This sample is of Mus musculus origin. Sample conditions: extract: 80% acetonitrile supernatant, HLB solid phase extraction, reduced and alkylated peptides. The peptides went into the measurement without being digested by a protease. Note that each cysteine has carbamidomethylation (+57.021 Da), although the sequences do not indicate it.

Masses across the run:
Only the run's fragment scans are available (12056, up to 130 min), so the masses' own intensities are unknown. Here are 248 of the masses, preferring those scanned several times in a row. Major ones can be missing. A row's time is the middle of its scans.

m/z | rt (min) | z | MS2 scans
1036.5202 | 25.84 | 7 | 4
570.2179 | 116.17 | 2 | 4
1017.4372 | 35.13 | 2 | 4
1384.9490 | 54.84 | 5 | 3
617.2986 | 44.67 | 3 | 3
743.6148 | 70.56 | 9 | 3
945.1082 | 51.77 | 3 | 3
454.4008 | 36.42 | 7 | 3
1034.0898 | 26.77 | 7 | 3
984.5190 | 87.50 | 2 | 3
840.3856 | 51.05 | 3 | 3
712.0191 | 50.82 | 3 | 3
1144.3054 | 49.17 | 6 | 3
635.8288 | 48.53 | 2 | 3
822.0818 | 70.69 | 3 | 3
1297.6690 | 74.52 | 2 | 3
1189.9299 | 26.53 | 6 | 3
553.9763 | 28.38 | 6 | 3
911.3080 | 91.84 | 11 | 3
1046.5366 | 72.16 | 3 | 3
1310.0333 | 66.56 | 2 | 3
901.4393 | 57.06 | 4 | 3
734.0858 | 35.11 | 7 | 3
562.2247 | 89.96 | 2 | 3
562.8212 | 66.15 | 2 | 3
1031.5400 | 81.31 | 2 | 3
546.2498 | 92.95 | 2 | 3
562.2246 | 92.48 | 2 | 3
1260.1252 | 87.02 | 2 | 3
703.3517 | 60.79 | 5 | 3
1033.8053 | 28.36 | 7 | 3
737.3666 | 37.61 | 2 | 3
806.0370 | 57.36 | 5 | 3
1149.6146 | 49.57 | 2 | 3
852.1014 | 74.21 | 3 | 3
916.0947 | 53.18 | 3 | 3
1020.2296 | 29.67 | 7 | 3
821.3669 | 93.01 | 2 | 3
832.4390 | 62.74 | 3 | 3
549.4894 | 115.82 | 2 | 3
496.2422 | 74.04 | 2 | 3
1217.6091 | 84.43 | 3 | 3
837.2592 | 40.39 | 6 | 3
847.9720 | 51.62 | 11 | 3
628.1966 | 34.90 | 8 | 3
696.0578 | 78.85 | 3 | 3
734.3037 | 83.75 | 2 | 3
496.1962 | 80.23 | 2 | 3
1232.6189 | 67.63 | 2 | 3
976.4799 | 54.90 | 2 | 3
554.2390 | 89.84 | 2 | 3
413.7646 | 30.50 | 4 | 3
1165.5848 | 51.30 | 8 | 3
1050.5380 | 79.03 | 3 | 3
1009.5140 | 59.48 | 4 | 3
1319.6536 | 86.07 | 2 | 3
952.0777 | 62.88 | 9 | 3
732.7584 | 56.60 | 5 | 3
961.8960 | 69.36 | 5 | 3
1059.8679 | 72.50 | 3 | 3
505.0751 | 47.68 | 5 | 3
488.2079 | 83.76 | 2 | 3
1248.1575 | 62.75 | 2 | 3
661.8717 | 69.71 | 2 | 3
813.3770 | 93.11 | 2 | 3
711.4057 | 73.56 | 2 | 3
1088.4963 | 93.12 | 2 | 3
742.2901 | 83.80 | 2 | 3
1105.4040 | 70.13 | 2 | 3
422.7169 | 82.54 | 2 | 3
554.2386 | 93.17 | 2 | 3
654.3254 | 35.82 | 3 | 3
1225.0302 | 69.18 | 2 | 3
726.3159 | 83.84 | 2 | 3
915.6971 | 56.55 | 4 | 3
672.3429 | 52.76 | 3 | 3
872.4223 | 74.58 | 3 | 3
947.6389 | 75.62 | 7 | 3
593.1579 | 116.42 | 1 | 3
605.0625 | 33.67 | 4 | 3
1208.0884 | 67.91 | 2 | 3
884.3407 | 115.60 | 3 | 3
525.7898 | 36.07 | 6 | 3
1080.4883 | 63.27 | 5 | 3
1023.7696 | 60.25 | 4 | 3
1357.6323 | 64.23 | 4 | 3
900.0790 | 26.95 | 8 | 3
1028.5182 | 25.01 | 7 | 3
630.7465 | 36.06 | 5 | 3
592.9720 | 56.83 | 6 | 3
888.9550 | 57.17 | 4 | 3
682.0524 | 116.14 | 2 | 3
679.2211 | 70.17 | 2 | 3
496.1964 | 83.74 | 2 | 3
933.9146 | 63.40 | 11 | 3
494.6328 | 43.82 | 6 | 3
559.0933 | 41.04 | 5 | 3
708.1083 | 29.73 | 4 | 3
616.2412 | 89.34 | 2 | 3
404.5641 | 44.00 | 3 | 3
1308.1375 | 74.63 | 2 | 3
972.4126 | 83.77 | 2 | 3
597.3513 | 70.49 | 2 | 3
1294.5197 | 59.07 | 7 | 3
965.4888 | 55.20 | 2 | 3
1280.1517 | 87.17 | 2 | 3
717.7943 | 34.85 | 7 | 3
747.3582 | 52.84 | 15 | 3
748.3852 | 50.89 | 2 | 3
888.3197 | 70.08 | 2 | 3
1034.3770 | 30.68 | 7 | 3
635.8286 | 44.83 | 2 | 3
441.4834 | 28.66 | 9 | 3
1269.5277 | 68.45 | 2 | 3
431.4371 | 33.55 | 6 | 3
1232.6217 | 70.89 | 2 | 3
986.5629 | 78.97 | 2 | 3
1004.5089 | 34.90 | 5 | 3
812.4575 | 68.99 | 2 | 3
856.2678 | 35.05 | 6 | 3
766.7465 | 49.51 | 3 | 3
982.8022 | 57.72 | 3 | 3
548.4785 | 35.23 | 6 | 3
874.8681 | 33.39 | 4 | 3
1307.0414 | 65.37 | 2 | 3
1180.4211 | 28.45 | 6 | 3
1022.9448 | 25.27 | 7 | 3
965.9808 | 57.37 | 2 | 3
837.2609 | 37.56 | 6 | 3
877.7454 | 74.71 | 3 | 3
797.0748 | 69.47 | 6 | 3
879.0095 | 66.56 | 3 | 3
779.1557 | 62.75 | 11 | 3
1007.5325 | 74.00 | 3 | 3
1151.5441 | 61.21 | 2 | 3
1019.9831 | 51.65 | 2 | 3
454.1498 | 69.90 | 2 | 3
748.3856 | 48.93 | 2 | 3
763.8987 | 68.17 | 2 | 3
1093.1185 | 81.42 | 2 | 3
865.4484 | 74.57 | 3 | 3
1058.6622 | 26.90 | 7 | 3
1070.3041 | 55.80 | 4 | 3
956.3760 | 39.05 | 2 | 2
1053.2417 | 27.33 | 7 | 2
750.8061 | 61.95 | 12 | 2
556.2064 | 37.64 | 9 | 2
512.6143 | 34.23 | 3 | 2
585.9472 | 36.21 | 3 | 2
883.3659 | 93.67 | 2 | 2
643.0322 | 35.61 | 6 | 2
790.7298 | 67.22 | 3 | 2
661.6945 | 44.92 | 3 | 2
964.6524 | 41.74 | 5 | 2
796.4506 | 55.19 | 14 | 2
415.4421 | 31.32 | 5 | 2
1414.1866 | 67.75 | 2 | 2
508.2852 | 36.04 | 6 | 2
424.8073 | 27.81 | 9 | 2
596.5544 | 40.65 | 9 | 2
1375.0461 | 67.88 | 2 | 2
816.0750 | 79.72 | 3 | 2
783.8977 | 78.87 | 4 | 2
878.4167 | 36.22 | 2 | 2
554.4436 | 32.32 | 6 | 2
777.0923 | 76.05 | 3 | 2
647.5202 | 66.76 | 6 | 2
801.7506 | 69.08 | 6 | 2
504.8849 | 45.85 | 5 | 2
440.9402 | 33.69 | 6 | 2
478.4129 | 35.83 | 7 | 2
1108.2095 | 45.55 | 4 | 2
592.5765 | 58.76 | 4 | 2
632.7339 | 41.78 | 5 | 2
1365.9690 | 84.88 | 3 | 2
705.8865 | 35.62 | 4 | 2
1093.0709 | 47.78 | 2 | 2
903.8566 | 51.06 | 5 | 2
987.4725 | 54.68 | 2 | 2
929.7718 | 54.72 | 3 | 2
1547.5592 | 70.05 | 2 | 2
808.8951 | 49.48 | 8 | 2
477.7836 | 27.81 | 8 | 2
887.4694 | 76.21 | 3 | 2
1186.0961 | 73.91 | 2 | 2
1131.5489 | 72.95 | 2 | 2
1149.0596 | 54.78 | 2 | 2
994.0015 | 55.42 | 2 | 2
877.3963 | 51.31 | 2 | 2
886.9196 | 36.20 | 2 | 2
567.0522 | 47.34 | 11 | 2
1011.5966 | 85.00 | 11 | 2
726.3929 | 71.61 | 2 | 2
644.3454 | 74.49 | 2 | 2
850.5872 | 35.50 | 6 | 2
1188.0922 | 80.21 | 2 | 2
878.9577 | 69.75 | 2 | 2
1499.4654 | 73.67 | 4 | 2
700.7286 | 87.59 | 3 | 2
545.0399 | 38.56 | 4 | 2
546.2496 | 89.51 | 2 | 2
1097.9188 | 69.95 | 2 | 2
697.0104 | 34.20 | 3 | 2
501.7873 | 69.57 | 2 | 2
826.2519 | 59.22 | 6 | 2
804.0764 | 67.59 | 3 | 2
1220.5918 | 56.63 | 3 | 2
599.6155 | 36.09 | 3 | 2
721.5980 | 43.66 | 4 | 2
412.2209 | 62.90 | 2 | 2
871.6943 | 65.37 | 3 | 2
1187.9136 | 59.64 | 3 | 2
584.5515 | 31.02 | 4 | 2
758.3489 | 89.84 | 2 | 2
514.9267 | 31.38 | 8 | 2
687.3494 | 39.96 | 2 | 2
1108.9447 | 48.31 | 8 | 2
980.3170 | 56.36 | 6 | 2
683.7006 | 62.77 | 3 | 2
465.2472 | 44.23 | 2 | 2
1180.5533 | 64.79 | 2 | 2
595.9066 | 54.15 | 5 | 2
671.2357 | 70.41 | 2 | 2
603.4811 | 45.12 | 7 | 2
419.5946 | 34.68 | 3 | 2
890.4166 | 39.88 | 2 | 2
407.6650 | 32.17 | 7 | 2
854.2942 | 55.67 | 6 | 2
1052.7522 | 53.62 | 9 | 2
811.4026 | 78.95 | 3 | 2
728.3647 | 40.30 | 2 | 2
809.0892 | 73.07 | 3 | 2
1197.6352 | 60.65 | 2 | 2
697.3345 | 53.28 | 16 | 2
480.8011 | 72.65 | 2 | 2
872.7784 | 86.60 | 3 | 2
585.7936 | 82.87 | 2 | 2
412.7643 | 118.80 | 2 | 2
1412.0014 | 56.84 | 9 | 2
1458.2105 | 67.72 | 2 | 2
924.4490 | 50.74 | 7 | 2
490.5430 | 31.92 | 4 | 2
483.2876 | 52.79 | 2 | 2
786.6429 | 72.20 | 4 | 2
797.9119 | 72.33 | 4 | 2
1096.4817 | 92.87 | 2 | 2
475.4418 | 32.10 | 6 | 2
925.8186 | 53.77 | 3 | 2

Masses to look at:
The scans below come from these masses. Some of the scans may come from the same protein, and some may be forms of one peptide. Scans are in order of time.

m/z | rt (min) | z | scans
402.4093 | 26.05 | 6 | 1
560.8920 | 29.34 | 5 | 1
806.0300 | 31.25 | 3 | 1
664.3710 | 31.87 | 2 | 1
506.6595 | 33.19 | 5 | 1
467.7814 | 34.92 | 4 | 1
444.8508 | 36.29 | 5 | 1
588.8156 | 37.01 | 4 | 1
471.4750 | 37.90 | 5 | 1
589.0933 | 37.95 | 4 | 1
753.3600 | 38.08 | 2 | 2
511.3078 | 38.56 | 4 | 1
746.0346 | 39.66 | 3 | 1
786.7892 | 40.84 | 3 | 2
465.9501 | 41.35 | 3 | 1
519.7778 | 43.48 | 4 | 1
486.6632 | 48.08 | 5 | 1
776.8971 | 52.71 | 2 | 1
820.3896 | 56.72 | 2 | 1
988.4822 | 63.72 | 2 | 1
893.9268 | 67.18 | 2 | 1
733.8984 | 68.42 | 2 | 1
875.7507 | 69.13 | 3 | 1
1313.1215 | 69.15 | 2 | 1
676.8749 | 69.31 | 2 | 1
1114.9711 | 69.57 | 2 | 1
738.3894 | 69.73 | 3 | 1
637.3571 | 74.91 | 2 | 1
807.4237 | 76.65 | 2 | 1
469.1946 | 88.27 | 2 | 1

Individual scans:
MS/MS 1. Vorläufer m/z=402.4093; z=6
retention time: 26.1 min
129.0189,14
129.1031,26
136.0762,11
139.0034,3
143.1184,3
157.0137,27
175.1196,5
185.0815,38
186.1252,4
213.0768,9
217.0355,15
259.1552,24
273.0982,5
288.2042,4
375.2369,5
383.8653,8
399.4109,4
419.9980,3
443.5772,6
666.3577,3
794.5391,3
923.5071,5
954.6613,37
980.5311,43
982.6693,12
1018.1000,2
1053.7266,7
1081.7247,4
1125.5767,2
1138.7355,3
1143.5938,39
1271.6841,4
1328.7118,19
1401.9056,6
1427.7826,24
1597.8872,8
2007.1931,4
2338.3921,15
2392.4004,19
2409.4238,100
Call: AKRTKKVGIVGKYGTRYGASLR (prob. 99%)
From: Large ribosomal subunit protein eL43 (Rpl37a, P61514)
Annotation:
imm(Y): 136.0762
y(1): 175.1196
y(2): 288.2042
y(3): 375.2369
parent-H2O^6: 399.4109
y(12)+++: 443.5772
y(6): 666.3577
b(7)-H2O: 794.5391
y(8): 923.5071
y(9): 980.5311
b(19)++: 1018.1000
a(10): 1053.7266
b(10): 1081.7247
y(10)-H2O: 1125.5767
y(10): 1143.5938
y(11): 1271.6841
y(12): 1328.7118
y(13): 1427.7826
y(15): 1597.8872
y(21): 2338.3921
parent: 2409.4238

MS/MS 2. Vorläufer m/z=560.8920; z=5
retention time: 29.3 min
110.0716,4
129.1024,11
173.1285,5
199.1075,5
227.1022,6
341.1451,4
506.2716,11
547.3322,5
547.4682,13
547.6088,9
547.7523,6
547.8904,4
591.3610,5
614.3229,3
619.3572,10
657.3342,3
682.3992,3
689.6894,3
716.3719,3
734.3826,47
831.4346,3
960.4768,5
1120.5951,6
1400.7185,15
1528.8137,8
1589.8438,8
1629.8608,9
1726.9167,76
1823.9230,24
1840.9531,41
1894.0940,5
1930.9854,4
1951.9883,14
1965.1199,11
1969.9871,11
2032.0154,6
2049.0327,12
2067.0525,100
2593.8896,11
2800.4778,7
Call: VRYSLDPENPTKSCKSRGSNLRVH (prob. 90%)
From: Large ribosomal subunit protein uL22 (Rpl17, Q9CPR4)
Annotation:
imm(H): 110.0716
int PT: 199.1075
int PE: 227.1022
int PEN: 341.1451
b(4): 506.2716
a(5): 591.3610
y(16)+++: 614.3229
b(5): 619.3572
y(18)+++: 689.6894
b(6)-H2O: 716.3719
b(6): 734.3826
b(7): 831.4346
b(8): 960.4768
b(12): 1400.7185
y(13): 1528.8137
y(14): 1629.8608
y(15): 1726.9167
y(16)-NH3: 1823.9230
y(16): 1840.9531
y(17)-H2O: 1951.9883
y(17): 1969.9871
y(18)-H2O: 2049.0327
y(18): 2067.0525

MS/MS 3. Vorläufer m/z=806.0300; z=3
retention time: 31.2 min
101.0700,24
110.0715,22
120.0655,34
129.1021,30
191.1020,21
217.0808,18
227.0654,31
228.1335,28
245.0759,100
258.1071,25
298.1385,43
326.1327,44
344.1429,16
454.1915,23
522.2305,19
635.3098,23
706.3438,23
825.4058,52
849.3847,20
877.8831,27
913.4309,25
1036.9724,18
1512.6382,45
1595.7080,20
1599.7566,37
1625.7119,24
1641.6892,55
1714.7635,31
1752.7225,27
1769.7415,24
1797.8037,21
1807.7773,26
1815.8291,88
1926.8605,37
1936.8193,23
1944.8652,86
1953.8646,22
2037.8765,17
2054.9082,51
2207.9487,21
Call: EDVQETDTSQKDQSPASHEIAT (prob. 90%)
From: Alpha-1-antitrypsin 1-2 (Serpina1b, P22599) (or a close relative)
Annotation:
imm(Q): 101.0700
imm(H): 110.0715
y(1): 120.0655
y(2): 191.1020
a(2): 217.0808
b(2)-H2O: 227.0654
int VQ: 228.1335
b(2): 245.0759
int QE: 258.1071
b(3)-H2O: 326.1327
b(3): 344.1429
b(4)-H2O: 454.1915
int PASHE: 522.2305
int PASHEI: 635.3098
y(13)++: 706.3438
y(8): 825.4058
y(16)-NH3++: 849.3847
y(19)++: 1036.9724
y(15): 1599.7566
y(16): 1714.7635
y(17)-H2O: 1797.8037
y(17): 1815.8291
y(18)-H2O: 1926.8605
y(18): 1944.8652
y(19)-H2O: 2054.9082
b(20)-H2O: 2207.9487

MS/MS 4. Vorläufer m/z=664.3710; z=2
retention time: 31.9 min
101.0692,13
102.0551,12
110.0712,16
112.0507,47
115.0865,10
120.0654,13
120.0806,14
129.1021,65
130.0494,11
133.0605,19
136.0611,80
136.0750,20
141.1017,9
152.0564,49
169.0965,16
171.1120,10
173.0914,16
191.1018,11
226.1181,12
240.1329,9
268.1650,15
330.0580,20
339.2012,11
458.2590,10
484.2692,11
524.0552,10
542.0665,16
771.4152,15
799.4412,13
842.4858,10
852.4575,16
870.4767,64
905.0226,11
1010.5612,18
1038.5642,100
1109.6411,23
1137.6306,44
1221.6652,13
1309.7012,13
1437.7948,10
Call: VSVQRTQAPAVAT (prob. 99%)
From: Small ribosomal subunit protein uS5 (Rps2, P25444)
Annotation:
imm(Q): 101.0692
y(1)-H2O: 102.0551
y(1): 120.0654
b(2)-H2O: 169.0965
y(2)-H2O: 173.0914
y(2): 191.1018
int APA: 240.1329
b(3)-H2O: 268.1650
int APAV: 339.2012
y(5): 458.2590
b(9)++: 484.2692
b(7): 799.4412
a(8): 842.4858
b(8)-H2O: 852.4575
b(8): 870.4767
b(10): 1038.5642
a(11): 1109.6411
b(11): 1137.6306

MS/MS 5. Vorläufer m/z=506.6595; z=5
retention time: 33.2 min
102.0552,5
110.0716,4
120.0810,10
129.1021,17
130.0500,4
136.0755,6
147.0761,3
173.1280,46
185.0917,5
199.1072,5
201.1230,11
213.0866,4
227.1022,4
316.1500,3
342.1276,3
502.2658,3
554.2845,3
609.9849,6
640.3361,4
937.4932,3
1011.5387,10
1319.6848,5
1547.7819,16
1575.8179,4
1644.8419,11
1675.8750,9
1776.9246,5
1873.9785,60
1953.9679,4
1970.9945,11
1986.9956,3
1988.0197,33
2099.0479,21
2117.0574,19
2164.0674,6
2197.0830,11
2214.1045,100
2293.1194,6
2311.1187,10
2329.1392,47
Call: SLDPENPTKSCKSRGSNLRVHF (prob. 90%)
From: Large ribosomal subunit protein uL22 (Rpl17, Q9CPR4)
Annotation:
imm(E): 102.0552
imm(H): 110.0716
imm(F): 120.0810
a(2): 173.1280
int DP-CO: 185.0917
int PT: 199.1072
b(2): 201.1230
int DP: 213.0866
int PE: 227.1022
b(3): 316.1500
int DPE: 342.1276
y(16)++: 937.4932
y(13): 1547.7819
y(14): 1675.8750
y(15): 1776.9246
y(16): 1873.9785
y(17)-NH3: 1970.9945
y(17): 1988.0197
y(18)-H2O: 2099.0479
y(18): 2117.0574
y(19)-NH3: 2197.0830
y(19): 2214.1045
y(20)-H2O: 2311.1187
y(20): 2329.1392

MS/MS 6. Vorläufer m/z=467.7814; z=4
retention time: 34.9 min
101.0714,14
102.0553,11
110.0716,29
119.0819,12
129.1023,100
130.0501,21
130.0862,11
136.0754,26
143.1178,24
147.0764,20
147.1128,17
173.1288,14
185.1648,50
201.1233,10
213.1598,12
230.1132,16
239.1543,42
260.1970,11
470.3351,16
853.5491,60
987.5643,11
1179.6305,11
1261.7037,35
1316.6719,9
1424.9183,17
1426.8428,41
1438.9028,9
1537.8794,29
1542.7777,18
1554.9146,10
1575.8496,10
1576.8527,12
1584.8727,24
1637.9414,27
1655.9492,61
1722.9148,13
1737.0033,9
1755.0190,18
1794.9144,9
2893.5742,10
Call: IVTQTCKIAPSKAPILK (prob. 99%)
From: Kininogen-1 (Kng1, O08677)
Annotation:
imm(Q): 101.0714
y(1)-H2O: 129.1023
y(1)-NH3: 130.0862
y(1): 147.1128
int VT-CO: 173.1288
a(2): 185.1648
int VT: 201.1233
b(2): 213.1598
int TQ: 230.1132
y(2): 260.1970
y(4): 470.3351
y(8): 853.5491
y(13): 1426.8428
y(14)-NH3: 1537.8794
y(14): 1554.9146
y(15)-H2O: 1637.9414
y(15): 1655.9492
y(16)-H2O: 1737.0033
y(16): 1755.0190

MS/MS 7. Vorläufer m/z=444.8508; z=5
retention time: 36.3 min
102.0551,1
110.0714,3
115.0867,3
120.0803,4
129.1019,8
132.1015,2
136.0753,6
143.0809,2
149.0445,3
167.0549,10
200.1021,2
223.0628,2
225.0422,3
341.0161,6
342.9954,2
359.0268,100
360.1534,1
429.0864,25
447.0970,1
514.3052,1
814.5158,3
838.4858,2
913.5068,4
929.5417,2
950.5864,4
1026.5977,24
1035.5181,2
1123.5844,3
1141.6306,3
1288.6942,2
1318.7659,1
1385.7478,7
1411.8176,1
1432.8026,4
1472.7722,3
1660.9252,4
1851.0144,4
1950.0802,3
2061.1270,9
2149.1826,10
Call: AAQVHLKSPFDPDNKRVKGI (prob. 99%)
From: Sarcosine dehydrogenase, mitochondrial (Sardh, Q99LB7)
Annotation:
imm(H): 110.0714
a(2): 115.0867
imm(F): 120.0803
y(1): 132.1015
b(2): 143.0809
int PFD: 360.1534
y(7): 814.5158
y(8): 929.5417
y(9): 1026.5977
y(10): 1141.6306
y(11): 1288.6942
y(12): 1385.7478
y(13): 1472.7722
y(16): 1851.0144
y(17): 1950.0802
y(18)-NH3: 2061.1270
y(19): 2149.1826

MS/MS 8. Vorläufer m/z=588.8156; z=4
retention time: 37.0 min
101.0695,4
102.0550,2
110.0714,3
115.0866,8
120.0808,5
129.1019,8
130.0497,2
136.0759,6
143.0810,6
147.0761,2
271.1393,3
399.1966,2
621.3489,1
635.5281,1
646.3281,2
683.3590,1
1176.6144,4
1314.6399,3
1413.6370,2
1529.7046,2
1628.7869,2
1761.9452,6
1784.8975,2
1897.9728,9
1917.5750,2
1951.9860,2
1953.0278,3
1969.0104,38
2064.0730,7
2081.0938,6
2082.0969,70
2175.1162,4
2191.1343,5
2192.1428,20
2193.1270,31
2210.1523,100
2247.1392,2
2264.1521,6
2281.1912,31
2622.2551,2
Call: AAQLAIRVTNPNARLRSEENE (prob. 90%)
From: Large ribosomal subunit protein eL32 (Rpl32, P62911)
Annotation:
imm(Q): 101.0695
imm(E): 102.0550
a(2): 115.0866
y(1)-H2O: 130.0497
b(2): 143.0810
b(3): 271.1393
parent++: 1176.6144
y(11): 1314.6399
y(14): 1628.7869
y(15): 1784.8975
y(16): 1897.9728
y(17)-NH3: 1951.9860
y(17): 1969.0104
y(18)-H2O: 2064.0730
y(18): 2082.0969
y(19)-H2O: 2192.1428
y(19)-NH3: 2193.1270
y(19): 2210.1523
y(20)-NH3: 2264.1521
y(20): 2281.1912

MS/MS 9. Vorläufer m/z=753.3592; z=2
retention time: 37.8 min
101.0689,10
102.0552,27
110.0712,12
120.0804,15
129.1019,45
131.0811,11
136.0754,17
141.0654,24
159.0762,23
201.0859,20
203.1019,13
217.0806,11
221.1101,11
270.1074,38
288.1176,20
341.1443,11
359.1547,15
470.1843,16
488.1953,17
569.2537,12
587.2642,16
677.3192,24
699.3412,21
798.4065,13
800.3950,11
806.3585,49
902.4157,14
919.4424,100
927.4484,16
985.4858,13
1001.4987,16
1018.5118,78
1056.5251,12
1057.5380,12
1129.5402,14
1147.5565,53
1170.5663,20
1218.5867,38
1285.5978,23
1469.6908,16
Call: GTEAEVLERANDTT (prob. 99%)
From: 4-trimethylaminobutyraldehyde dehydrogenase (Aldh9a1, Q9JLJ2)
Annotation:
y(1)-H2O: 102.0552
a(2): 131.0811
b(2)-H2O: 141.0654
b(2): 159.0762
int EA: 201.0859
y(2)-H2O: 203.1019
int DT: 217.0806
y(2): 221.1101
b(3)-H2O: 270.1074
b(3): 288.1176
b(4)-H2O: 341.1443
b(4): 359.1547
b(5)-H2O: 470.1843
b(5): 488.1953
b(6)-H2O: 569.2537
b(6): 587.2642
y(6): 677.3192
y(7): 806.3585
y(8)-NH3: 902.4157
y(8): 919.4424
b(9): 985.4858
y(9): 1018.5118
b(10): 1056.5251
y(10)-H2O: 1129.5402
y(10): 1147.5565
b(11): 1170.5663
y(11): 1218.5867
b(12): 1285.5978

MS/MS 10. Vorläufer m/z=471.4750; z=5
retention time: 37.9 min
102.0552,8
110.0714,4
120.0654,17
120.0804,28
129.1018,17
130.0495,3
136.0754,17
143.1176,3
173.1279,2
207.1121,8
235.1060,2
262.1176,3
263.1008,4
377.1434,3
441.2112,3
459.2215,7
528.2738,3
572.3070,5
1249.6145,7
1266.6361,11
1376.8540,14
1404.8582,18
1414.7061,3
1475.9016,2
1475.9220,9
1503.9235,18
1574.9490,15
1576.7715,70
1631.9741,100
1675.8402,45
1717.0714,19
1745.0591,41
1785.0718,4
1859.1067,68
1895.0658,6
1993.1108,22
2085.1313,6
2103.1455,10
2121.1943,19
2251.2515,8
Call: TLRKVKSAHRQVVAGLNFDIT (prob. 90%)
From: Kininogen-1 (Kng1, O08677)
Annotation:
y(1)-H2O: 102.0552
imm(H): 110.0714
y(1): 120.0654
imm(F): 120.0804
int FD-CO: 235.1060
int NF: 262.1176
int FD: 263.1008
int NFD: 377.1434
a(12): 1376.8540
b(12): 1404.8582
a(13): 1475.9220
b(13): 1503.9235
b(14): 1574.9490
b(15): 1631.9741
a(16): 1717.0714
b(16): 1745.0591
b(17): 1859.1067
b(19): 2121.1943

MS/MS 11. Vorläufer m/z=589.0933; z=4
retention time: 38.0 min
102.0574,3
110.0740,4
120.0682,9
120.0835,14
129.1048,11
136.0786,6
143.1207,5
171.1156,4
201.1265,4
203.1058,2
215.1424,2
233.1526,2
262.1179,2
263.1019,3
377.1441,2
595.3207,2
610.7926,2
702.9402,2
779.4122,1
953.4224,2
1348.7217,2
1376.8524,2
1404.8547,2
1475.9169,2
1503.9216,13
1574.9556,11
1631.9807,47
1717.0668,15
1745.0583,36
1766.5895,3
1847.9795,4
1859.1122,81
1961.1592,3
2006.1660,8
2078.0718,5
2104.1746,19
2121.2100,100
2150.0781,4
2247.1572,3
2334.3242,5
Same neutral mass as scan 10, at another charge and at about the same time. The peaks in common include scan 10's b(12), b(13), b(14), b(15), b(16), b(17) and b(19).
Call: TLRKVKSAHRQVVAGLNFDIT (prob. 90%)
From: Kininogen-1 (Kng1, O08677)
Annotation:
imm(H): 110.0740
imm(F): 120.0835
b(2): 215.1424
y(2): 233.1526
int NF: 262.1179
int FD: 263.1019
int NFD: 377.1441
b(12)++: 702.9402
a(12): 1376.8524
b(12): 1404.8547
b(13): 1503.9216
b(14): 1574.9556
b(15): 1631.9807
a(16): 1717.0668
b(16): 1745.0583
b(17): 1859.1122
b(18): 2006.1660
b(19)-NH3: 2104.1746
b(19): 2121.2100

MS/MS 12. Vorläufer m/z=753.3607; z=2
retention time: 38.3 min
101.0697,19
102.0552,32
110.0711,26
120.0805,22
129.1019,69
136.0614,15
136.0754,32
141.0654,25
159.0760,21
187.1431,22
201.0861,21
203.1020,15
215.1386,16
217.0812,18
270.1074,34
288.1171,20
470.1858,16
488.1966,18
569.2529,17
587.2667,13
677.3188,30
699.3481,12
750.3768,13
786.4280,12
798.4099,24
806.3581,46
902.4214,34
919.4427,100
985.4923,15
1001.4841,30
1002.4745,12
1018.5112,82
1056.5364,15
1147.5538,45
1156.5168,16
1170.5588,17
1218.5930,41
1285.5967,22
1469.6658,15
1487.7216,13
Same precursor as scan 9. Recurring here: that scan's b(11), b(12), y(6), y(7), y(8), y(9), y(10) and y(11).
Call: GTEAEVLERANDTT (prob. 99%)
From: 4-trimethylaminobutyraldehyde dehydrogenase (Aldh9a1, Q9JLJ2)
Annotation:
y(1)-H2O: 102.0552
b(2)-H2O: 141.0654
b(2): 159.0760
int EA: 201.0861
y(2)-H2O: 203.1020
int DT: 217.0812
b(3)-H2O: 270.1074
b(3): 288.1171
b(5)-H2O: 470.1858
b(5): 488.1966
b(6)-H2O: 569.2529
b(6): 587.2667
y(6): 677.3188
y(7): 806.3581
y(8)-NH3: 902.4214
y(8): 919.4427
b(9): 985.4923
y(9)-NH3: 1001.4841
y(9): 1018.5112
b(10): 1056.5364
y(10): 1147.5538
b(11): 1170.5588
y(11): 1218.5930
b(12): 1285.5967

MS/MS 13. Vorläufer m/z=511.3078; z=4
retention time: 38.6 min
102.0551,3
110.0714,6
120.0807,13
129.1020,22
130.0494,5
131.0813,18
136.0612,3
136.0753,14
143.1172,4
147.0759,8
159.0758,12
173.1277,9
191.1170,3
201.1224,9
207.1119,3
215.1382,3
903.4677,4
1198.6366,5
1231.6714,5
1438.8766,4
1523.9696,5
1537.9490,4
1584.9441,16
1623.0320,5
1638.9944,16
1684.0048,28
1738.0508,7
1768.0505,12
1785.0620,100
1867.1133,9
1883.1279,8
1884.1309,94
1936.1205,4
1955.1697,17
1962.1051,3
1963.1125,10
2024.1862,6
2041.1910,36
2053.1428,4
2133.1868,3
Call: SAVTVKSAIRRLKELKDQ (prob. 90%)
From: Large ribosomal subunit protein eL43 (Rpl37a, P61514)
Annotation:
imm(E): 102.0551
y(1)-NH3: 130.0494
a(2): 131.0813
y(1): 147.0759
b(2): 159.0758
int VT-CO: 173.1277
int VT: 201.1224
y(13): 1584.9441
y(14): 1684.0048
y(15)-NH3: 1768.0505
y(15): 1785.0620
y(16)-NH3: 1867.1133
y(16): 1884.1309
y(17): 1955.1697

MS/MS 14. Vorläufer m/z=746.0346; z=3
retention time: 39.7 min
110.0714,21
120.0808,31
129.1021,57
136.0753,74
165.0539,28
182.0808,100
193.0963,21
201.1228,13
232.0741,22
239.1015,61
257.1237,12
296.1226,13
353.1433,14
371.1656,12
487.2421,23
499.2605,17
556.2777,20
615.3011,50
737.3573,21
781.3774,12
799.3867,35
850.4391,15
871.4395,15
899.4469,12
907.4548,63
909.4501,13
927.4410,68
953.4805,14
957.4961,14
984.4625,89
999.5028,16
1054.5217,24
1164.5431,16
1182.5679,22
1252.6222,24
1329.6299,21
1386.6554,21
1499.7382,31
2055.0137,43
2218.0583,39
Call: ACVRQPSQGPTFGIKGGAAGGGY (prob. 99%)
From: C-1-tetrahydrofolate synthase, cytoplasmic (Mthfd1, Q922D8)
Annotation:
imm(F): 120.0808
imm(Y): 136.0753
y(1): 182.0808
b(2): 232.0741
y(2): 239.1015
int GGAA: 257.1237
y(3): 296.1226
y(4): 353.1433
b(4): 487.2421
b(5): 615.3011
y(9): 737.3573
b(7)-H2O: 781.3774
b(7): 799.3867
y(10): 850.4391
b(17)++: 871.4395
a(8): 899.4469
y(11): 907.4548
b(8): 927.4410
y(20)++: 953.4805
b(9): 984.4625
b(21)++: 999.5028
y(12): 1054.5217
b(11)-H2O: 1164.5431
b(11): 1182.5679
y(14): 1252.6222
b(12): 1329.6299
b(13): 1386.6554
b(14): 1499.7382
b(22): 2055.0137

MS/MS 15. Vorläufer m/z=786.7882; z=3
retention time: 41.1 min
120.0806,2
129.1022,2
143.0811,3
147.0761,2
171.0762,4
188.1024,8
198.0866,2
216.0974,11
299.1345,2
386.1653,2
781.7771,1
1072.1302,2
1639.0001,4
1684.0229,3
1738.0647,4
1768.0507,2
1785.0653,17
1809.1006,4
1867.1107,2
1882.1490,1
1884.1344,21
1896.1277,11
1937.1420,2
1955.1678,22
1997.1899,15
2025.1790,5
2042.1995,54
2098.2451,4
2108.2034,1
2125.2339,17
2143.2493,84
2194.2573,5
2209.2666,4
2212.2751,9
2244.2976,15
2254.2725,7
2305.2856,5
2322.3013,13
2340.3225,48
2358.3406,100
Against scan 13, this peptide measures about 316.14 Da heavier. The peaks in common include that scan's y(1), y(14), y(15), y(16) and y(17).
Call: NTTSAVTVKSAIRRLKELKDQ (prob. 90%)
From: Large ribosomal subunit protein eL43 (Rpl37a, P61514)
Annotation:
y(1): 147.0761
a(2): 188.1024
b(2)-H2O: 198.0866
b(2): 216.0974
b(3)-H2O: 299.1345
b(4)-H2O: 386.1653
y(19)++: 1072.1302
y(14): 1684.0229
y(15)-NH3: 1768.0507
y(15): 1785.0653
y(16)-NH3: 1867.1107
y(16): 1884.1344
y(17): 1955.1678
y(18)-NH3: 2025.1790
y(18): 2042.1995
y(19)-H2O: 2125.2339
y(19): 2143.2493
b(20)-H2O: 2194.2573
b(20): 2212.2751
y(20): 2244.2976
parent: 2358.3406

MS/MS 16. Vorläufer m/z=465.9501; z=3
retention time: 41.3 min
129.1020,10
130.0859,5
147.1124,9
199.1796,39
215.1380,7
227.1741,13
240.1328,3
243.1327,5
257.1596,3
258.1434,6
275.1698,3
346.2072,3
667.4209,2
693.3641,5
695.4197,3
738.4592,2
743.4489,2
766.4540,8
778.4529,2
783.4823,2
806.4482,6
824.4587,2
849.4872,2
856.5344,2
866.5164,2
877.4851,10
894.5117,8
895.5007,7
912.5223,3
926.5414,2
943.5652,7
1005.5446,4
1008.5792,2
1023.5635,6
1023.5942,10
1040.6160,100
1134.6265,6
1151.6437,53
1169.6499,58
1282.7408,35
Call: IIEPSLRQLAQK (prob. 99%)
From: Ubiquitin-ribosomal protein eL40 fusion protein (Uba52, P62984)
Annotation:
y(1)-H2O: 129.1020
y(1)-NH3: 130.0859
y(1): 147.1124
a(2): 199.1796
int IE-CO: 215.1380
b(2): 227.1741
int IE: 243.1327
y(2)-H2O: 257.1596
y(2)-NH3: 258.1434
y(2): 275.1698
y(3): 346.2072
int PSLRQL: 695.4197
y(6): 743.4489
y(7): 856.5344
y(8)-NH3: 926.5414
y(8): 943.5652
y(9)-NH3: 1023.5942
y(9): 1040.6160
y(10)-H2O: 1151.6437
y(10): 1169.6499
y(11): 1282.7408

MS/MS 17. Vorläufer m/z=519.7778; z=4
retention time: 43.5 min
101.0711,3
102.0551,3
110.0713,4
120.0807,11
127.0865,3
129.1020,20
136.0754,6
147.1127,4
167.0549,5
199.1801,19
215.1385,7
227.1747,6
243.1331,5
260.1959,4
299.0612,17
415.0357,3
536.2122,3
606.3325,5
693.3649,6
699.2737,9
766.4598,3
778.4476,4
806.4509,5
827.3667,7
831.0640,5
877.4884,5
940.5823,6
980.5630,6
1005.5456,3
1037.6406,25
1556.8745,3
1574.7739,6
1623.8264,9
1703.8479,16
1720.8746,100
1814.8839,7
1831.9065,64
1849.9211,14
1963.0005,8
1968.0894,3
Compared with scan 16, this peptide measures about 680.25 Da heavier. The peaks in common include that scan's b(2) and y(1). Moved by the same mass: scan 16's y(8) to 1623.8264 (y(13) here), y(9) to 1720.8746 (y(14) here), y(10) to 1849.9211 (y(15) here), y(11) to 1963.0005 (y(16) here).
Call: IIEPSLRQLAQKYNCDK (prob. 99%)
From: Ubiquitin-ribosomal protein eL40 fusion protein (Uba52, P62984)
Annotation:
imm(Q): 101.0711
imm(E): 102.0551
y(1)-H2O: 129.1020
imm(Y): 136.0754
y(1): 147.1127
a(2): 199.1801
int IE-CO: 215.1385
b(2): 227.1747
int IE: 243.1331
y(4): 536.2122
y(5): 699.2737
y(6): 827.3667
y(13): 1623.8264
y(14)-NH3: 1703.8479
y(14): 1720.8746
y(15)-H2O: 1831.9065
y(15): 1849.9211
y(16): 1963.0005

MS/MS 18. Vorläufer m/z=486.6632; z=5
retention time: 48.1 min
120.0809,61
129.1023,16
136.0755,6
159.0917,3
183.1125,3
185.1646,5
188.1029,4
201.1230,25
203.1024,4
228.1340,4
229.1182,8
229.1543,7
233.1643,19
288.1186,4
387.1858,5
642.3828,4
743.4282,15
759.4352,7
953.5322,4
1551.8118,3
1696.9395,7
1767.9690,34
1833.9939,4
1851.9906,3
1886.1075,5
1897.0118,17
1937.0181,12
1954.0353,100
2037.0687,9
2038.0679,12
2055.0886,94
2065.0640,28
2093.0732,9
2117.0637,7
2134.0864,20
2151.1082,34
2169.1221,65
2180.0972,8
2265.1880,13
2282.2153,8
Call: FLNTGEAKNFARWRYRVSLT (prob. 90%)
From: Inactive pancreatic lipase-related protein 1 (Pnliprp1, Q5BKQ4)
Annotation:
imm(F): 120.0809
imm(Y): 136.0755
imm(W): 159.0917
int SL-H2O: 183.1125
int SL: 201.1230
int LN: 228.1340
a(2): 233.1643
int TGE: 288.1186
y(12)-NH3: 1551.8118
y(13): 1696.9395
y(14): 1767.9690
y(15): 1897.0118
y(16)-NH3: 1937.0181
y(16): 1954.0353
y(17)-H2O: 2037.0687
y(17)-NH3: 2038.0679
y(17): 2055.0886
b(17)-NH3: 2093.0732
y(18)-H2O: 2151.1082
y(18): 2169.1221
b(18)-NH3: 2180.0972
y(19)-NH3: 2265.1880
y(19): 2282.2153

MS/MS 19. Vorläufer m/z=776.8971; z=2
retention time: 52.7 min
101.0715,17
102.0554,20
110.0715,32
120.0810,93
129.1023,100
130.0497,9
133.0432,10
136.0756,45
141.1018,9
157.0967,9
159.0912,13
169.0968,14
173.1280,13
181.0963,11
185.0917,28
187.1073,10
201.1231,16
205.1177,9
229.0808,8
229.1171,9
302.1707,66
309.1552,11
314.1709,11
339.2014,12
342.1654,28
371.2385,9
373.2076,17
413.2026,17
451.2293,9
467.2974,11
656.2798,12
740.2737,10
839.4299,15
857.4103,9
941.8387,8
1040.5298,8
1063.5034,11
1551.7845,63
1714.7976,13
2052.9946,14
Call: [Acetyl]-ADLANEEKPAVAPSV (prob. 99%)
From: Ran-binding protein 3 (Ranbp3, Q9CT10)
Annotation:
imm(E): 102.0554
y(2)-H2O: 187.1073
y(2): 205.1177
b(2): 229.0808
y(3): 302.1707
a(3): 314.1709
int PAVA: 339.2014
b(3): 342.1654
y(4): 373.2076
b(4): 413.2026
b(10)-H2O: 1063.5034

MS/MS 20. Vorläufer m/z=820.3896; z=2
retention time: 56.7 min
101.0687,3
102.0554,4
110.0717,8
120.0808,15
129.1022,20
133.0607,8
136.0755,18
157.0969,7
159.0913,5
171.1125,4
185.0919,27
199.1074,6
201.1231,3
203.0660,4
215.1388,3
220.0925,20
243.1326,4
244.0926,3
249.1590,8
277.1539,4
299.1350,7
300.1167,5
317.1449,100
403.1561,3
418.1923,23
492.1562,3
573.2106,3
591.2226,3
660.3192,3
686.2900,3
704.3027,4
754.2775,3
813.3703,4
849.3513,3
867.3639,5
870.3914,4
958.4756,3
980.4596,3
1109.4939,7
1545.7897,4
Call: LYSSSDDVIELTPSN (prob. 99%)
From: Protein disulfide-isomerase A6 (Pdia6, Q922R8)
Annotation:
imm(E): 102.0554
y(1): 133.0607
imm(Y): 136.0755
int PS-CO: 157.0969
int TP-CO: 171.1125
int PS: 185.0919
int TP: 199.1074
y(2)-NH3: 203.0660
int LT: 215.1388
y(2): 220.0925
int IE: 243.1326
a(2): 249.1590
b(2): 277.1539
y(3)-H2O: 299.1350
y(3)-NH3: 300.1167
y(3): 317.1449
y(4): 418.1923
y(6): 660.3192
b(8): 867.3639
b(9): 980.4596
b(10): 1109.4939

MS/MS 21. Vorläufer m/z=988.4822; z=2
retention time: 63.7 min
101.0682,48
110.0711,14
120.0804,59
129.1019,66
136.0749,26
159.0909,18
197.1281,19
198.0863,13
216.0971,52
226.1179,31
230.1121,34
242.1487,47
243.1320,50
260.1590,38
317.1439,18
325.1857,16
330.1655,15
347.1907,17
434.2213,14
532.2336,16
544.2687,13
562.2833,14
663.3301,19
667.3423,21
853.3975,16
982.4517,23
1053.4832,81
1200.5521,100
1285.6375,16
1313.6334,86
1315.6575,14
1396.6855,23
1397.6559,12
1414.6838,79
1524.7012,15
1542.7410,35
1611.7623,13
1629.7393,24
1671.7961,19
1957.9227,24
Call: KLDYFGEEAFLTQSSQL (prob. 99%)
From: Asparagine--tRNA ligase, cytoplasmic (Nars1, Q8BP47)
Annotation:
imm(F): 120.0804
imm(Y): 136.0749
int QS-H2O: 198.0863
int QS: 216.0971
int TQ: 230.1121
y(2)-H2O: 242.1487
y(2)-NH3: 243.1320
y(2): 260.1590
int TQS: 317.1439
y(3)-NH3: 330.1655
y(3): 347.1907
y(4): 434.2213
y(5)-H2O: 544.2687
y(5): 562.2833
y(6): 663.3301
b(5): 667.3423
b(7): 853.3975
b(8): 982.4517
b(9): 1053.4832
b(10): 1200.5521
a(11): 1285.6375
b(11): 1313.6334
b(12)-H2O: 1396.6855
b(12)-NH3: 1397.6559
b(12): 1414.6838
b(13): 1542.7410
b(14)-H2O: 1611.7623

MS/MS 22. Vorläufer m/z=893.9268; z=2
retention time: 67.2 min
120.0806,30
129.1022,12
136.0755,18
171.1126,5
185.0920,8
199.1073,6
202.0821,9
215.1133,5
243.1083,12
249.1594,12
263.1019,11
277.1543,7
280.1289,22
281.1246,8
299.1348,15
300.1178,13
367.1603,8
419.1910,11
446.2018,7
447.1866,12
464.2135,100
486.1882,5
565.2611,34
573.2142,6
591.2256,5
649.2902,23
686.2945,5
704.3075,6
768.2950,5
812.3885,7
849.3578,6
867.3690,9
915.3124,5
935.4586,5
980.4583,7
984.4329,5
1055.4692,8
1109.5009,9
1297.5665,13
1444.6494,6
Against scan 20, this peptide measures about 147.07 Da heavier. Recurring here: scan 20's b(2), b(8), b(9) and b(10). Shifted by that mass: that scan's y(1) to 280.1289 (y(2) here), y(2) to 367.1603 (y(3) here), y(3) to 464.2135 (y(4) here), y(4) to 565.2611 (y(5) here).
Call: LYSSSDDVIELTPSNF (prob. 99%)
From: Protein disulfide-isomerase A6 (Pdia6, Q922R8)
Annotation:
imm(F): 120.0806
imm(Y): 136.0755
int TP-CO: 171.1126
int PS: 185.0920
int TP: 199.1073
int SN: 202.0821
a(2): 249.1594
y(2)-NH3: 263.1019
b(2): 277.1543
y(2): 280.1289
int PSN-H2O: 281.1246
int PSN: 299.1348
y(3): 367.1603
y(4)-H2O: 446.2018
y(4)-NH3: 447.1866
y(4): 464.2135
y(5): 565.2611
b(8)-H2O: 849.3578
b(8): 867.3690
b(9): 980.4583
b(10): 1109.5009

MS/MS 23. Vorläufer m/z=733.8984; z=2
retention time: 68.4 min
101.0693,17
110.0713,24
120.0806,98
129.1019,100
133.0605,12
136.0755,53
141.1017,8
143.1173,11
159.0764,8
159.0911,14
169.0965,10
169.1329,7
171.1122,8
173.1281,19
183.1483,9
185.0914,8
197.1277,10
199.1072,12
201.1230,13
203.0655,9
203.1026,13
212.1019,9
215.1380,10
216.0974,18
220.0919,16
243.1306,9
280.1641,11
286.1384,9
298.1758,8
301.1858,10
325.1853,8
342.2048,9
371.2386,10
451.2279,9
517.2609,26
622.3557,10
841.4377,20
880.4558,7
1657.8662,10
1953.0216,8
Call: SAGLPSLPNLPSLSN (prob. 90%)
From: Golgi reassembly-stacking protein 2 (Gorasp2, Q99JX3)
Annotation:
y(1): 133.0605
b(2): 159.0764
y(2)-NH3: 203.0655
b(3): 216.0974
y(2): 220.0919
y(5): 517.2609
y(8): 841.4377

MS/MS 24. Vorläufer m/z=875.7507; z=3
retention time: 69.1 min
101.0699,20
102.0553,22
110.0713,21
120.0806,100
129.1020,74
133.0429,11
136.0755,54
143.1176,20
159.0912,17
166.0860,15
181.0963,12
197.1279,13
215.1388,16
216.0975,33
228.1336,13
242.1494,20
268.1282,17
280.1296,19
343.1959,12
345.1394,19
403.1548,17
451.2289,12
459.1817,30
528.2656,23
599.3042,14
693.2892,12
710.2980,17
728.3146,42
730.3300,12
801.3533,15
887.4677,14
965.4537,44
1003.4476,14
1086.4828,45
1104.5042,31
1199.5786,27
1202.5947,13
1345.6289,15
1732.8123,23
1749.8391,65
Call: TNENPTAFQTLQLSDPSTIEASNF (prob. 90%)
From: Inactive pancreatic lipase-related protein 1 (Pnliprp1, Q5BKQ4)
Annotation:
imm(Q): 101.0699
imm(E): 102.0553
imm(F): 120.0806
y(1): 166.0860
int TL-H2O: 197.1279
int TL: 215.1388
b(2): 216.0975
int LQ: 242.1494
y(2): 280.1296
int QTL: 343.1959
b(3): 345.1394
b(4): 459.1817
int PSTIE: 528.2656
int PSTIEA: 599.3042
b(7): 728.3146
y(9): 965.4537
b(9): 1003.4476
b(10)-H2O: 1086.4828
b(10): 1104.5042
b(11)-H2O: 1199.5786
b(12): 1345.6289

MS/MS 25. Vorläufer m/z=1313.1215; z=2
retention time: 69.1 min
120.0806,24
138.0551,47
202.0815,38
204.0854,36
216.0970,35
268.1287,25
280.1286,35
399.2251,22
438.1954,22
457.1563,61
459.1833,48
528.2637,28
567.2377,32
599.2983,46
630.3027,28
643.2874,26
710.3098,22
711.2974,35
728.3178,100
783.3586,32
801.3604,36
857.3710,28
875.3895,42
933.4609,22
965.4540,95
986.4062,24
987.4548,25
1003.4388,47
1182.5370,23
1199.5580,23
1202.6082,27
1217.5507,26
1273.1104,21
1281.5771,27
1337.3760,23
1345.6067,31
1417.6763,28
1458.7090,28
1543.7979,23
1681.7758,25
Same neutral mass as scan 24, in a different charge state and at about the same time. Shared peaks include that scan's b(2), b(4), b(7), b(9), y(2) and y(9).
Call: TNENPTAFQTLQLSDPSTIEASNF (prob. 90%)
From: Inactive pancreatic lipase-related protein 1 (Pnliprp1, Q5BKQ4)
Annotation:
imm(F): 120.0806
int SN: 202.0815
b(2): 216.0970
y(2): 280.1286
int PSTI: 399.2251
y(4): 438.1954
b(4): 459.1833
int PSTIE: 528.2637
y(5): 567.2377
int PSTIEA: 599.2983
b(7)-H2O: 710.3098
b(7)-NH3: 711.2974
b(7): 728.3178
b(8)-H2O: 857.3710
b(8): 875.3895
y(9): 965.4540
b(9)-NH3: 986.4062
b(9): 1003.4388
b(11)-H2O: 1199.5580
b(13): 1458.7090

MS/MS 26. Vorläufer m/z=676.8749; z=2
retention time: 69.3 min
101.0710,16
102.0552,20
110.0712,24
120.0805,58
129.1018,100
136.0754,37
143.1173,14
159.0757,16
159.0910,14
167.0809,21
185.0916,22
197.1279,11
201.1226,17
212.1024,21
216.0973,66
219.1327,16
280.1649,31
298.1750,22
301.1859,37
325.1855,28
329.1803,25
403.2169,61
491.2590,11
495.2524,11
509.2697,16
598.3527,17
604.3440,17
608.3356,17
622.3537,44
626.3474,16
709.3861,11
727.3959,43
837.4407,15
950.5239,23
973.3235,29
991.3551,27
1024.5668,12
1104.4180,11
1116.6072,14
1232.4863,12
Compared with scan 23, the neutral mass is about 114.05 Da lighter. Recurring here: that scan's b(2) and b(3). Shifted by that mass: that scan's y(5) to 403.2169 (y(4) here), y(8) to 727.3959 (y(7) here).
Call: SAGLPSLPNLPSLS (prob. 99%)
From: Golgi reassembly-stacking protein 2 (Gorasp2, Q99JX3)
Annotation:
b(2): 159.0757
y(2)-H2O: 201.1226
b(3): 216.0973
y(2): 219.1327
int LPS-H2O: 280.1649
int LPS: 298.1750
a(4): 301.1859
int LPN: 325.1855
b(4): 329.1803
y(4): 403.2169
b(6)-H2O: 495.2524
int PSLPN: 509.2697
a(7): 598.3527
b(7)-H2O: 608.3356
int PSLPNL: 622.3537
b(7): 626.3474
y(7)-H2O: 709.3861
y(7): 727.3959
b(9): 837.4407
b(10): 950.5239
y(10): 1024.5668
b(12)-H2O: 1116.6072

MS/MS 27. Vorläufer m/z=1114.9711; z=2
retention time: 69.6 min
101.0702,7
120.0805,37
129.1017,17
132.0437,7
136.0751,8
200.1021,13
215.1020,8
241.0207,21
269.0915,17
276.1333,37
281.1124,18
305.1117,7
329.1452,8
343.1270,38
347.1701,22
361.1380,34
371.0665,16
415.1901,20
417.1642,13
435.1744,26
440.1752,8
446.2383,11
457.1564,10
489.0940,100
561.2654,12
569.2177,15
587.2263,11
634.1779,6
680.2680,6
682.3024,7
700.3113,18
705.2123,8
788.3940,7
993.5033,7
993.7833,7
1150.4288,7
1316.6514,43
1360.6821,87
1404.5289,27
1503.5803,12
Call: EEAQEIDCNDEAVFQAVDF (prob. 90%)
From: Kininogen-1 (Kng1, O08677)
Annotation:
imm(Q): 101.0702
imm(F): 120.0805
y(2): 281.1124
int EAQ: 329.1452
int FQA: 347.1701
b(4)-H2O: 440.1752
int AVFQ: 446.2383
y(5)-H2O: 561.2654
b(5)-H2O: 569.2177
b(5): 587.2263
b(6)-H2O: 682.3024
b(6): 700.3113
b(12): 1404.5289
b(13): 1503.5803

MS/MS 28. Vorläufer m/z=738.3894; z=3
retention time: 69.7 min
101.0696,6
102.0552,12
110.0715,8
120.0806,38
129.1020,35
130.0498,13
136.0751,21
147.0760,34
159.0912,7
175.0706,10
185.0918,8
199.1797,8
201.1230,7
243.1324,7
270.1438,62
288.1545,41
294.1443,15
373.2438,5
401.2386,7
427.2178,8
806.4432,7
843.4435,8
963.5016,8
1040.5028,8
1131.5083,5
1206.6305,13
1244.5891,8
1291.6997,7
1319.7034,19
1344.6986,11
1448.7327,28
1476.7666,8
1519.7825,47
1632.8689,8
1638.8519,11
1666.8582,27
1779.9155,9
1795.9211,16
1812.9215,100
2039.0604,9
Call: SSLLPSLETWKQHVLEAFQ (prob. 90%)
From: D-3-phosphoglycerate dehydrogenase (Phgdh, Q61753)
Annotation:
imm(Q): 101.0696
imm(E): 102.0552
imm(H): 110.0715
imm(F): 120.0806
y(1)-NH3: 130.0498
y(1): 147.0760
imm(W): 159.0912
b(2): 175.0706
int PS: 185.0918
int SL: 201.1230
int LE: 243.1324
b(3)-H2O: 270.1438
b(3): 288.1545
y(2): 294.1443
a(4): 373.2438
b(4): 401.2386
int PSLE: 427.2178
y(16)++: 963.5016
y(15): 1812.9215

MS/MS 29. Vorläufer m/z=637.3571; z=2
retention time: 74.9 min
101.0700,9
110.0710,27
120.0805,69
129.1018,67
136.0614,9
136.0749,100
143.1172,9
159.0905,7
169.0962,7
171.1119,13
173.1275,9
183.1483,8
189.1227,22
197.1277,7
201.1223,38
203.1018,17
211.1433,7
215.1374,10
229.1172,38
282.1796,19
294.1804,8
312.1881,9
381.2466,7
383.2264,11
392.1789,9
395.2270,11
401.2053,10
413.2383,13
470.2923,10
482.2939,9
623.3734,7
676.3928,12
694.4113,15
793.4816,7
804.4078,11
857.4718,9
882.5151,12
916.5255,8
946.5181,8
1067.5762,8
Call: DLYPTLTPLAVA (prob. 90%)
From: Bifunctional purine biosynthesis protein ATIC (Atic, Q9CWJ9)
Annotation:
imm(Y): 136.0749
y(2)-H2O: 171.1119
y(2): 189.1227
a(2): 201.1223
b(2): 229.1172
int PLA: 282.1796
int PTL-H2O: 294.1804
int PTL: 312.1881
int PLAV: 381.2466
int TPLA: 383.2264
b(3): 392.1789
int PTLT: 413.2383
y(5): 470.2923
int PTLTPL: 623.3734
b(7): 804.4078
y(9): 882.5151
b(10)-H2O: 1067.5762

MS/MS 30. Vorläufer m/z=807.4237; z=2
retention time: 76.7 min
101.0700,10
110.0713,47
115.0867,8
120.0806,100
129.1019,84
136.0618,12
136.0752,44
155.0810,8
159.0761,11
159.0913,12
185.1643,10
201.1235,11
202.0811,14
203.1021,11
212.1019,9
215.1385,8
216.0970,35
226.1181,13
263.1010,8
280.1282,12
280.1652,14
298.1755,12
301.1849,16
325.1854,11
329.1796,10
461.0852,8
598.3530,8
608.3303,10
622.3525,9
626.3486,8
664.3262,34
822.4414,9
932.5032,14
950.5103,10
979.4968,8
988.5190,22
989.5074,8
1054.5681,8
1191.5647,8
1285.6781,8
Relative to scan 23, the neutral mass is about 147.05 Da heavier. Shared peaks include scan 23's b(2) and b(3). Moved by the same mass: scan 23's y(5) to 664.3262 (y(6) here).
Call: SAGLPSLPNLPSLSNF (prob. 90%)
From: Golgi reassembly-stacking protein 2 (Gorasp2, Q99JX3)
Annotation:
imm(F): 120.0806
b(2): 159.0761
b(3): 216.0970
y(2)-NH3: 263.1010
y(2): 280.1282
int LPS-H2O: 280.1652
int LPS: 298.1755
a(4): 301.1849
int LPN: 325.1854
b(4): 329.1796
a(7): 598.3530
b(7)-H2O: 608.3303
int PSLPNL: 622.3525
b(7): 626.3486
y(6): 664.3262
y(9): 988.5190
y(12): 1285.6781

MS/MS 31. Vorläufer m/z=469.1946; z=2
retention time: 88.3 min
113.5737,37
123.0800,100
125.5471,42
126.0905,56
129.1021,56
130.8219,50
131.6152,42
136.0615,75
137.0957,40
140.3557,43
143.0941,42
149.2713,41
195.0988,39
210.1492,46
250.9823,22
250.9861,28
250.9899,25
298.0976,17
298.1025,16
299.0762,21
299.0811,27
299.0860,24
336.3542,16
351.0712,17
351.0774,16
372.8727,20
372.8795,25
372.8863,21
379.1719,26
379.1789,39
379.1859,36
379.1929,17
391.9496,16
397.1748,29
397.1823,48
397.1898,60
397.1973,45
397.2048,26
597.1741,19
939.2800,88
Call: KSGGGGCGGGGS (prob. 60%) / another sequence or form (prob. 40%)
From: Polycomb protein Suz12 (Suz12, Q80U70), if the peptide is right
Annotation: none

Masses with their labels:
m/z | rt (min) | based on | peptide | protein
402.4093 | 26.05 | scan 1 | AKRTKKVGIVGKYGTRYGASLR | Rpl37a
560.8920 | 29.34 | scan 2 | VRYSLDPENPTKSCKSRGSNLRVH | Rpl17
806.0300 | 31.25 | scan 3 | EDVQETDTSQKDQSPASHEIAT | Serpina1b (or a close relative)
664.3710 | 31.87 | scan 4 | VSVQRTQAPAVAT | Rps2
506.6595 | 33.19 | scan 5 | SLDPENPTKSCKSRGSNLRVHF | Rpl17
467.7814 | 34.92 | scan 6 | IVTQTCKIAPSKAPILK | Kng1
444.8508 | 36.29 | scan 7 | AAQVHLKSPFDPDNKRVKGI | Sardh
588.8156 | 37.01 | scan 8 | AAQLAIRVTNPNARLRSEENE | Rpl32
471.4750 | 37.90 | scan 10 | TLRKVKSAHRQVVAGLNFDIT | Kng1
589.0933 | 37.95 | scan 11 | TLRKVKSAHRQVVAGLNFDIT | Kng1
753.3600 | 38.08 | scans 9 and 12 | GTEAEVLERANDTT | Aldh9a1
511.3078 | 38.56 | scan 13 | SAVTVKSAIRRLKELKDQ | Rpl37a
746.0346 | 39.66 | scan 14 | ACVRQPSQGPTFGIKGGAAGGGY | Mthfd1
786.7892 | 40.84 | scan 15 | NTTSAVTVKSAIRRLKELKDQ | Rpl37a
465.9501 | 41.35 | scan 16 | IIEPSLRQLAQK | Uba52
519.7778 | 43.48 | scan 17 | IIEPSLRQLAQKYNCDK | Uba52
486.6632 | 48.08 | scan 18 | FLNTGEAKNFARWRYRVSLT | Pnliprp1
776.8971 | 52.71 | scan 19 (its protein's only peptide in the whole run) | [Acetyl]-ADLANEEKPAVAPSV | Ranbp3 (rests on one peptide)
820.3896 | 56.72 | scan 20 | LYSSSDDVIELTPSN | Pdia6
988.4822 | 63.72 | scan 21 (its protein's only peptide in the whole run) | KLDYFGEEAFLTQSSQL | Nars1 (rests on one peptide)
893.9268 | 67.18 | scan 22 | LYSSSDDVIELTPSNF | Pdia6
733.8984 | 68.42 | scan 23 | SAGLPSLPNLPSLSN | Gorasp2
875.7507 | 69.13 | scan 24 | TNENPTAFQTLQLSDPSTIEASNF | Pnliprp1
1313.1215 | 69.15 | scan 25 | TNENPTAFQTLQLSDPSTIEASNF | Pnliprp1
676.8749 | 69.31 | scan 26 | SAGLPSLPNLPSLS | Gorasp2
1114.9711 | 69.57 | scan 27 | EEAQEIDCNDEAVFQAVDF | Kng1
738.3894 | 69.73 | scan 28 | SSLLPSLETWKQHVLEAFQ | Phgdh
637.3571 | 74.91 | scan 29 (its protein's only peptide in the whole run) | DLYPTLTPLAVA | Atic (rests on one peptide)
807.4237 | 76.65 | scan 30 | SAGLPSLPNLPSLSNF | Gorasp2
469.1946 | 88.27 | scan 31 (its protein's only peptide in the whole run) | KSGGGGCGGGGS (uncertain) | Suz12, if the peptide is right (rests on one peptide)

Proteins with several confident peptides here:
- Scans 1, 13 and 15: 3 peptides of Large ribosomal subunit protein eL43 (Rpl37a, P61514). These scans cover residues 2-23 and 72-92 of its 92 residues.
- Scans 2 and 5: 2 peptides of Large ribosomal subunit protein uL22 (Rpl17, Q9CPR4). These scans cover residues 2-26 of its 184 residues.
- Scans 6, 10, 11 and 27: 3 peptides of Kininogen-1 (Kng1, O08677). These scans cover residues 21-39, 120-136 and 177-197 of its 661 residues.
- Scans 16 and 17: 2 peptides of Ubiquitin-ribosomal protein eL40 fusion protein (Uba52, P62984). These scans cover residues 77-93 of its 128 residues.
- Scans 18, 24 and 25: 2 peptides of Inactive pancreatic lipase-related protein 1 (Pnliprp1, Q5BKQ4). These scans cover residues 60-83 and 344-363 of its 473 residues.
- Scans 20 and 22: 2 peptides of Protein disulfide-isomerase A6 (Pdia6, Q922R8). These scans cover residues 20-35 of its 440 residues.
- Scans 23, 26 and 30: 3 peptides of Golgi reassembly-stacking protein 2 (Gorasp2, Q99JX3). These scans cover residues 309-324 of its 451 residues.